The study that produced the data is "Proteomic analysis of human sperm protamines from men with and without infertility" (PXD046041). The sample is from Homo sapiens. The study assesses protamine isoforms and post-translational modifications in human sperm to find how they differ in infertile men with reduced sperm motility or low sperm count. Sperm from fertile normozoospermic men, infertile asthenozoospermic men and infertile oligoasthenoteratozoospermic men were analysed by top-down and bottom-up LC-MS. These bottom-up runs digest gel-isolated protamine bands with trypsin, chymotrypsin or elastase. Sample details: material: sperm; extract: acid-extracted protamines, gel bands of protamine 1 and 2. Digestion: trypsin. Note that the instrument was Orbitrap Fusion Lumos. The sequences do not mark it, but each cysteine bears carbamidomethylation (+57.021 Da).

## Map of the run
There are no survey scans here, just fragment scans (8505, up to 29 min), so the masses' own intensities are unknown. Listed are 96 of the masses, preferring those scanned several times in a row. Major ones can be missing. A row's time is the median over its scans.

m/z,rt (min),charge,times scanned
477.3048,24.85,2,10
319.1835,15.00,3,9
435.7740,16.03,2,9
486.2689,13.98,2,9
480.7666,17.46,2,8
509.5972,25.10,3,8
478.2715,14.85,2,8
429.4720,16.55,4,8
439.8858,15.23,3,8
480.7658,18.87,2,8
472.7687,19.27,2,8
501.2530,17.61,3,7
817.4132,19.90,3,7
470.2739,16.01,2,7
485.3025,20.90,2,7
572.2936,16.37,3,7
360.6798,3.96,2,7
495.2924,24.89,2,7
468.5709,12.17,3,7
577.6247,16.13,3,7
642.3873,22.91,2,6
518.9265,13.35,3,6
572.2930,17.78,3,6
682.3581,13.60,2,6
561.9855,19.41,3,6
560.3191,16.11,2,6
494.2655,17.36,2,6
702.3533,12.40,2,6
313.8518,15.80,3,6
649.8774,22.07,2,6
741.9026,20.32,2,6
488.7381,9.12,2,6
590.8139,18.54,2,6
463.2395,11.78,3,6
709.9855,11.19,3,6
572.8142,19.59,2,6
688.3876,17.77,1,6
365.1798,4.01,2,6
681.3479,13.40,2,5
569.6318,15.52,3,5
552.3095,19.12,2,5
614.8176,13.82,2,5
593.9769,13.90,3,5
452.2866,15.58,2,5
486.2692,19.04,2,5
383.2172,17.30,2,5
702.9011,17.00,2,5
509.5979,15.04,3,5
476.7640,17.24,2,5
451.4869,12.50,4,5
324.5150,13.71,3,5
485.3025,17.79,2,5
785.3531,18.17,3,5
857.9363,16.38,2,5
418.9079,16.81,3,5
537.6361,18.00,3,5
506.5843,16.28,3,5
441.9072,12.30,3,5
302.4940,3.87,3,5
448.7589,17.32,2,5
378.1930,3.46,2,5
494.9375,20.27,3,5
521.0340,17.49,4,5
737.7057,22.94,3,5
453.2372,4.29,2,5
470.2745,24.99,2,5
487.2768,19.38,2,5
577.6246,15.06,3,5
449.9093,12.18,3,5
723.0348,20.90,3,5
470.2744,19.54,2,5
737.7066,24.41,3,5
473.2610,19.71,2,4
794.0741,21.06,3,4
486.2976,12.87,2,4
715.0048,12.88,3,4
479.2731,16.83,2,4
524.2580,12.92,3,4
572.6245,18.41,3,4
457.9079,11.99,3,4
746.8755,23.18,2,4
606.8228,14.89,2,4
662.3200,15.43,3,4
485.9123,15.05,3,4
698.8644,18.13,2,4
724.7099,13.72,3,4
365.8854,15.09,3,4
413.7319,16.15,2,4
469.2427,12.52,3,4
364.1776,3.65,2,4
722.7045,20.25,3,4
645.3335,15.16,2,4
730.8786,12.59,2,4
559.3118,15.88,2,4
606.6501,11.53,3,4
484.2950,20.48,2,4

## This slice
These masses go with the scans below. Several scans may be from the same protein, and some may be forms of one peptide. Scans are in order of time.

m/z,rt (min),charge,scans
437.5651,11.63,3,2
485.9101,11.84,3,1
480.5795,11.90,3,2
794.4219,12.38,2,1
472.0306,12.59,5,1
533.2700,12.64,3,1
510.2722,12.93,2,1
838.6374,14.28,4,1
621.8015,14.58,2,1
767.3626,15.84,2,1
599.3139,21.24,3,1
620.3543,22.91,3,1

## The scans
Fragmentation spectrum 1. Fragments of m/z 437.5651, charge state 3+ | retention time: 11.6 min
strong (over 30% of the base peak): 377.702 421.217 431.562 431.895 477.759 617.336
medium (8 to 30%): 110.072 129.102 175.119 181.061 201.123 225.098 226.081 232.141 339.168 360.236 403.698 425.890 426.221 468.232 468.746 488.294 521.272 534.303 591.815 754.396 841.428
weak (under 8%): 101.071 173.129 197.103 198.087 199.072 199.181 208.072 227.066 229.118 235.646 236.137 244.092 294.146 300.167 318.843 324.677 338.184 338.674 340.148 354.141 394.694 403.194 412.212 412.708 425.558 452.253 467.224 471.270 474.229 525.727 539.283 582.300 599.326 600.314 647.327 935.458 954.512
Best hit: QDLLSHEQKGR (very strong)
Protein: Semenogelin-1 (SEMG1, P04279) (or a close relative)
Ion assignments:
y7²⁺	421.217
prec-H2O³⁺ 13C	431.895
y5	617.336
prec-H2O³⁺	431.562
y8²⁺	477.759
y6²⁺	377.702
y4	488.294
imm. H	110.072
internal SH	225.098
y9²⁺	534.303
y7	841.428
y3	360.236
y2	232.141
y10²⁺	591.815
internal LS	201.123
b3-H2O	339.168
y6	754.396
y1	175.119
b2-H2O	226.081
b2-NH3	227.066
b5-H2O	539.283
y7-NH3²⁺	412.708
b6-H2O²⁺	338.674
y5-NH3	600.314
a1	101.071
y5-H2O	599.326
y5-H2O²⁺	300.167
b7-H2O²⁺	403.194
b2	244.092
internal SHE	354.141
internal LS-CO	173.129
y7-H2O²⁺	412.212
y8³⁺	318.843
y4-NH3²⁺	236.137
internal LSH	338.184
b3-NH3	340.148
y4-NH3	471.270
internal DL	229.118
internal SH-CO	197.103
b8-H2O²⁺	467.224
b4-H2O	452.253
y8	954.512

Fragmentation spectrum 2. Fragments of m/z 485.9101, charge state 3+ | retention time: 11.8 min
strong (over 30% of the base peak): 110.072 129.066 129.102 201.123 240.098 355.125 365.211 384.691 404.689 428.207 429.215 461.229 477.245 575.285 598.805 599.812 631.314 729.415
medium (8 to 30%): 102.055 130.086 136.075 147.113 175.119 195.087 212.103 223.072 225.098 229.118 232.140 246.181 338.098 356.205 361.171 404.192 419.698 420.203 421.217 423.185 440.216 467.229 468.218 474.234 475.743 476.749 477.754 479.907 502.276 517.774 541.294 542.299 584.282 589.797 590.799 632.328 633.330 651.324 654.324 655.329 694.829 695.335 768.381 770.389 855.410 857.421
Best hit: unassigned

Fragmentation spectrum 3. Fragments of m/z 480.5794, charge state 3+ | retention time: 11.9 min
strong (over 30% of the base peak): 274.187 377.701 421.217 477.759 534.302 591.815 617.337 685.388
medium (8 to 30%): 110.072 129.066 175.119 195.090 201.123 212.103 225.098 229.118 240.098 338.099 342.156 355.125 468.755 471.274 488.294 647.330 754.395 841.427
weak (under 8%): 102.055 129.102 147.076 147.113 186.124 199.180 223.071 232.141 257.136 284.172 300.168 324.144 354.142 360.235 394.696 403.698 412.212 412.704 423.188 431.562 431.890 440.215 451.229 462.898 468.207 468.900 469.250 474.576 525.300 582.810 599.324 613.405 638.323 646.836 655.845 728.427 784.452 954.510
Compared with scan 1, this peptide measures about 129.04 Da heavier. Recurring here: scan 1's y6, y6²⁺, y7, y7²⁺, y8, y8²⁺, y9²⁺ and y10²⁺.
Best hit: EQDLLSHEQKGR (very strong)
Protein: Semenogelin-1 (SEMG1, P04279)
Ion assignments:
y7²⁺	421.217
y8²⁺	477.759
y10²⁺	591.815
y6²⁺	377.701
y5	617.337
y9²⁺	534.302
b3-H2O	355.125
y7	841.427
b2-H2O	240.098
y11-NH3²⁺	647.330
imm. H	110.072
y6	754.395
y4	488.294
internal LS	201.123
y1	175.119
internal SH	225.098
y8-H2O²⁺	468.755
internal DL	229.118
y2	232.141
a1	102.055
y8	954.510
y10-H2O²⁺	582.810
y3	360.235
internal KG	186.124
prec-H2O³⁺	474.576
b4-H2O	468.207
y7-NH3²⁺	412.704
y7-H2O²⁺	412.212
internal SHE	354.142
y5-H2O	599.324
y8-NH3²⁺	469.250
y11²⁺	655.845
y11-H2O²⁺	646.836
y5-H2O²⁺	300.168
y9-H2O²⁺	525.300

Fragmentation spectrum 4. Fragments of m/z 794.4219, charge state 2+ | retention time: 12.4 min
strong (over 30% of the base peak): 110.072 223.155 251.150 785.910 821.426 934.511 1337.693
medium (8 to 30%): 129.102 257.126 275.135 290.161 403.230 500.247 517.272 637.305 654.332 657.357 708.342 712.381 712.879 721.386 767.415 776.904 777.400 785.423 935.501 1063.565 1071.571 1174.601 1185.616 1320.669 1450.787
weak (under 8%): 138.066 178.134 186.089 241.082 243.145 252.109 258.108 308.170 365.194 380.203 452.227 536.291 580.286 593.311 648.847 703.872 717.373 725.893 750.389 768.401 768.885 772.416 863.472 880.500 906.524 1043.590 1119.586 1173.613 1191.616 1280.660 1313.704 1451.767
Best hit: unknown

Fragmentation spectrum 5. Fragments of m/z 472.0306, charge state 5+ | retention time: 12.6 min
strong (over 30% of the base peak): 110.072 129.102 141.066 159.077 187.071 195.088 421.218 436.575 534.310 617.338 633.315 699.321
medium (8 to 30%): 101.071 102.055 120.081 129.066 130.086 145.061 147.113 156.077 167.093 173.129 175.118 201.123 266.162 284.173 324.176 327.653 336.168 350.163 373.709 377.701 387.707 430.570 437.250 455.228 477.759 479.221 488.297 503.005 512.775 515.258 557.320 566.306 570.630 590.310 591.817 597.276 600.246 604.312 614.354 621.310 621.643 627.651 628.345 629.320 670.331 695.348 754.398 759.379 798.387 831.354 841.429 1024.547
Relative to scan 3, the neutral mass is about 916.40 Da heavier. Shared peaks include scan 3's y5, y6, y6²⁺, y7, y7²⁺, y8²⁺, y9²⁺ and y10²⁺.
Best hit: GESGQSTNREQDLLSHEQKGR (very strong)
Protein: Semenogelin-1 (SEMG1, P04279)
Ion assignments:
imm. H	110.072
y7²⁺	421.218
y16³⁺	633.315
a2	159.077
y9²⁺	534.310
y5	617.338
b2	187.071
y8²⁺	477.759
y6²⁺	377.701
y7	841.429
y14³⁺	570.630
y15³⁺	604.312
imm. Q	101.071
y4	488.297
imm. E	102.055
y6	754.398
y1	175.118
y10²⁺	591.817

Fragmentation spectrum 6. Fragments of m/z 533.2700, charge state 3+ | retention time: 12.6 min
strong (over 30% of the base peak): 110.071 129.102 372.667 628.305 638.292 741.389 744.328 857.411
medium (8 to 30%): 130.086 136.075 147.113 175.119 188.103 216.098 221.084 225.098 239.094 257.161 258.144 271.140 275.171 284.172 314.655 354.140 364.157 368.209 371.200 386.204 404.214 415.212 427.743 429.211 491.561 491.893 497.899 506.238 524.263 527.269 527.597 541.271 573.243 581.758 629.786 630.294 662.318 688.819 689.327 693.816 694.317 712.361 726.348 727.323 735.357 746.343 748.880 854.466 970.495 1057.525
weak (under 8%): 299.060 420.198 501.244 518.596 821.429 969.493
Best hit: TNREQDLLSHEQK (very strong)
Protein: Semenogelin-1 (SEMG1, P04279)
Ion assignments:
b6	744.328
y5	628.305
b7	857.411
y6	741.389
y1-H2O	129.102
imm. H	110.071
b6²⁺	372.667
b11²⁺	662.318
prec-NH3³⁺	527.597
y1	147.113
b12²⁺	726.348
y4	541.271
b8	970.495
b2	216.098
y6²⁺	371.200
prec-H2O³⁺	527.269
y3-H2O	386.204
y2	275.171
y5²⁺	314.655
y1-NH3	130.086
a2	188.103
y7²⁺	427.743
internal SHE	354.140
y2-NH3	258.144
y4²⁺	271.140
b7²⁺	429.211
y3	404.214
b9	1057.525
b6-NH3²⁺	364.157
internal SH	225.098
y2-H2O	257.161
y12²⁺	748.880
y7	854.466
b4	501.244
b7-H2O²⁺	420.198
y8	969.493

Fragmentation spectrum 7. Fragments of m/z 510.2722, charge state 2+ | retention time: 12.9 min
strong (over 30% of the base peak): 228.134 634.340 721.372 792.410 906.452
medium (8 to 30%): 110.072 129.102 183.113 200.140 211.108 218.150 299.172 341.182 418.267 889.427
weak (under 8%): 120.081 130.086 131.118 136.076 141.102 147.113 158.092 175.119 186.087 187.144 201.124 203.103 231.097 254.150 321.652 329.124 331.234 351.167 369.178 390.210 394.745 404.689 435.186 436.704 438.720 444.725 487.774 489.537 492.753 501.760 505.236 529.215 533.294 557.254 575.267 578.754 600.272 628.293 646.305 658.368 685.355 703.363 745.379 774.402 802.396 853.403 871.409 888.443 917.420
Best hit: INASTDSLAK (very strong)
Protein: A-kinase anchor protein 4 (AKAP4, Q5JQC9)
Ion assignments:
y8	792.410
y9	906.452
y7	721.372
b2	228.134
y6	634.340
y9-NH3	889.427
b2-NH3	211.108
y4	418.267
b3	299.172
y1-H2O	129.102
a2	200.140
y2	218.150
y5	533.294
internal NA	186.087
y1	147.113
internal NA-CO	158.092
y8-H2O	774.402
b4-NH3	369.178
y3	331.234
y9-H2O	888.443
y2-NH3	201.124
y1-NH3	130.086
y7-H2O	703.363
b8	802.396
prec-NH3²⁺	501.760
y9-H2O²⁺	444.725

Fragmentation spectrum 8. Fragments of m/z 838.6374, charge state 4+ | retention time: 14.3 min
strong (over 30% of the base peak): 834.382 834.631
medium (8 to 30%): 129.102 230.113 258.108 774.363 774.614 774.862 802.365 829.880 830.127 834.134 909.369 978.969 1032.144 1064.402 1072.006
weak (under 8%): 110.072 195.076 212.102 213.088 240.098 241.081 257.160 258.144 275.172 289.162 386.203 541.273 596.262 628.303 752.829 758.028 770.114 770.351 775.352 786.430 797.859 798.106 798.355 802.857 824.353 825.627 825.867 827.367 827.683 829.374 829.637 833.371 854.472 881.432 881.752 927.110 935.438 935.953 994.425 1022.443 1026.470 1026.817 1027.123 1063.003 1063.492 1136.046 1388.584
Best hit: QEPW[Dioxidation]HGENAKGESGQSTNREQDLLSHEQK (very weak)
Protein: Semenogelin-1 (SEMG1, P04279), if the peptide is right
Ion assignments:
prec-NH3⁴⁺ 13C	834.631
prec-NH3⁴⁺	834.382
prec-H2O⁴⁺	834.134
y19²⁺	1072.006
y27³⁺	1032.144
y27⁴⁺ 13C	774.614
y1-H2O	129.102
y27⁴⁺ 13C2	774.862
y27⁴⁺	774.363
a2	230.113
b2	258.108
y17²⁺	978.969
b9-NH3	1064.402
imm. H	110.072
y19-NH3²⁺	1063.492
b27³⁺	1026.470
y24³⁺	881.432
y7	854.472
y2	275.172
y16²⁺	935.438
b2-H2O	240.098
y2-NH3	258.144
y3-H2O	386.203
y5	628.303
b2-NH3	241.081
y25³⁺	927.110
y20²⁺	1136.046
y4	541.273
b10-H2O²⁺	596.262
y2-H2O	257.160
y19-H2O²⁺	1063.003
b22³⁺	833.371

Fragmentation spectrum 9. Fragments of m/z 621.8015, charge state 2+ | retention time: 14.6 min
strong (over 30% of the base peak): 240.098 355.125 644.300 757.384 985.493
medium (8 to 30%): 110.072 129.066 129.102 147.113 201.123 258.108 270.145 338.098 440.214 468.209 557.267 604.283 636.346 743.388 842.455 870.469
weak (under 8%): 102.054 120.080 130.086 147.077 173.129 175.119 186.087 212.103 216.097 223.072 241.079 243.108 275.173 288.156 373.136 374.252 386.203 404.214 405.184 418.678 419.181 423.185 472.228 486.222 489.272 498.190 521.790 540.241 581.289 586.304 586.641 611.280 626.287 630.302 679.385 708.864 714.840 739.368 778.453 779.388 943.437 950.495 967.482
Against scan 3, the neutral mass is about 197.13 Da lighter. Moved by the same mass: scan 3's y6 to 557.267 (y4 here), y7 to 644.300 (y5 here), y8 to 757.384 (y6 here).
Best hit: EQDLLSH[Oxidation]EQK (strong)
Protein: Semenogelin-1 (SEMG1, P04279)
Ion assignments:
y5	644.300
y6	757.384
b3-H2O	355.125
y8	985.493
b2-H2O	240.098
y7	870.469
b4-H2O	468.209
internal LS	201.123
y4	557.267
y1-H2O	129.102
b2	258.108
imm. H	110.072
y1	147.113
b3	373.136
y6-H2O	739.368
y4-NH3	540.241
b2-NH3	241.079
internal LS-CO	173.129
y5-H2O	626.287
y2	275.173
a1	102.054
y3-H2O	386.203
y8-H2O	967.482
b5-H2O	581.289
b4	486.222
y3	404.214
y1-NH3	130.086

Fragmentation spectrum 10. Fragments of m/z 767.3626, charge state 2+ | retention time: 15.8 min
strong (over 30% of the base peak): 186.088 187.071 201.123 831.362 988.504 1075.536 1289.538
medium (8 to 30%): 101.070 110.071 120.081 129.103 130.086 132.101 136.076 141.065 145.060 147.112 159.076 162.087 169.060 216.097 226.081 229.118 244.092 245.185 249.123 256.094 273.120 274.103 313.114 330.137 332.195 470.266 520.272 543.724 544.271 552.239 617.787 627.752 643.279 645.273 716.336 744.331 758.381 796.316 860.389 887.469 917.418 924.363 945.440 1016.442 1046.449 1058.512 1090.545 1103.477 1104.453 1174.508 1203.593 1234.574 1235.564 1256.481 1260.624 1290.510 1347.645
Best hit: GESGQSTNREQDLL (very strong)
Protein: Semenogelin-1 (SEMG1, P04279)
Ion assignments:
y9	1075.536
b12	1289.538
b2	187.071
y8	988.504
internal GQ	186.088
internal DL-CO	201.123
a2	159.076
internal SGQ	273.120
y7	887.469
b12²⁺	645.273
b11	1174.508
y2	245.185
b3	274.103
imm. Q	101.070
y12	1347.645
y10	1203.593
internal QD	244.092
y11	1260.624
internal DL	229.118
b9	917.418
b2-H2O	169.060
y9-NH3	1058.512
b10	1046.449
internal QS	216.097
y1	132.101
b3-H2O	256.094
y4-H2O	470.266
internal SG	145.060
b4-H2O	313.114

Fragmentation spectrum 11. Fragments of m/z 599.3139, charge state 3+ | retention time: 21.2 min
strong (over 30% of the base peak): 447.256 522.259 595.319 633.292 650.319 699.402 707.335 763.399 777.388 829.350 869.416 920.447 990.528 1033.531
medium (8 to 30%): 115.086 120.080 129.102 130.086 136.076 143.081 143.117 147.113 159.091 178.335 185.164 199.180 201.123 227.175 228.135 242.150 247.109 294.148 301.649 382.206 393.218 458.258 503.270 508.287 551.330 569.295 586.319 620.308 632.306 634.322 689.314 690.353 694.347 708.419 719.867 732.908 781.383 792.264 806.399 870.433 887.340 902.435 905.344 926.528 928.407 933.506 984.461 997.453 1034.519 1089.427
Best hit: AAEKGYSVGGLLQEVM[Oxidation]K (very strong)
Protein: A-kinase anchor protein 4 (AKAP4, Q5JQC9)
Ion assignments:
y6	763.399
b10	920.447
y5	650.319
b11	1033.531
y5-NH3	633.292
b7	707.335
y4	522.259
y9	990.528
y6-CH4SO	699.402
internal LL-CO	199.180
y13-NH3²⁺	690.353
y1-H2O	129.102
y3	393.218
y2	294.148
y1	147.113
y6²⁺	382.206
imm. Y	136.076
internal LL	227.175
y9-CH4SO	926.528
y5-CH4SO	586.319
y5-H2O	632.306
internal GGL	228.135
internal VM[Oxidation]	247.109
b8	806.399
internal LQ	242.150
y4-CH4SO	458.258
b2	143.081
b10-H2O	902.435
b6-H2O²⁺	301.649
b6	620.308
a2	115.086
y8	933.506
y1-NH3	130.086

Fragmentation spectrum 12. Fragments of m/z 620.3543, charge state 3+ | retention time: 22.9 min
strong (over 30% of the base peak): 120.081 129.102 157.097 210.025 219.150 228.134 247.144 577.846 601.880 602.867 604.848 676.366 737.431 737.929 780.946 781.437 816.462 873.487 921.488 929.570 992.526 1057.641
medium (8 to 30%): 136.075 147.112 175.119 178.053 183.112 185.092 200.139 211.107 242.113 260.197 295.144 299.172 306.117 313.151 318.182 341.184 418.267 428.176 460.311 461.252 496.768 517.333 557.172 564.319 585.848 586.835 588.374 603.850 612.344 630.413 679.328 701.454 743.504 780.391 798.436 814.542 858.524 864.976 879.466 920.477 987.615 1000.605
Against scan 7, the neutral mass is about 839.51 Da heavier. Shared peaks include scan 7's b2, b3 and y1.
Best hit: INASTDSLAKDLIVSALK (very strong)
Protein: A-kinase anchor protein 4 (AKAP4, Q5JQC9)
Ion assignments:
y16²⁺	816.462
y17²⁺	873.487
b2	228.134
y15²⁺	780.946
y1-H2O	129.102
y14²⁺ 13C	737.929
y14²⁺	737.431
y1	147.112
y17-NH3²⁺	864.976
b2-NH3	211.107
a2	200.139
y4	418.267
y6	630.413
y5	517.333
y8	858.524
y7	743.504
b3	299.172
y2	260.197

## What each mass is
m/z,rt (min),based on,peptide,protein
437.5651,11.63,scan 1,QDLLSHEQKGR,SEMG1 (or a close relative)
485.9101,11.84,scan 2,no label,-
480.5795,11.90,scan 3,EQDLLSHEQKGR,SEMG1
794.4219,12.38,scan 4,no label,-
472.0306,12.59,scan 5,GESGQSTNREQDLLSHEQKGR,SEMG1
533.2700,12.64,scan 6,TNREQDLLSHEQK,SEMG1
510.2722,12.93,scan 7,INASTDSLAK,AKAP4
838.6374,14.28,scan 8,QEPW[Dioxidation]HGENAKGESGQSTNREQDLLSHEQK (only a guess),"SEMG1, if the peptide is right"
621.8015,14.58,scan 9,EQDLLSH[Oxidation]EQK,SEMG1
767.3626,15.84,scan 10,GESGQSTNREQDLL,SEMG1
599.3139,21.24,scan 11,AAEKGYSVGGLLQEVM[Oxidation]K,AKAP4
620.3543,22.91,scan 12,INASTDSLAKDLIVSALK,AKAP4

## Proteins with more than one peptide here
- Scans 1, 3, 5, 6, 9 and 10: 6 peptides of Semenogelin-1 (SEMG1, P04279). These scans cover residues 405-425 of its 462 residues. 1 of the peptides could also come from a close relative. Scan 8 may belong here too.
- Scans 7, 11 and 12: 3 peptides of A-kinase anchor protein 4 (AKAP4, Q5JQC9). These scans cover residues 533-550 and 811-827 of its 854 residues.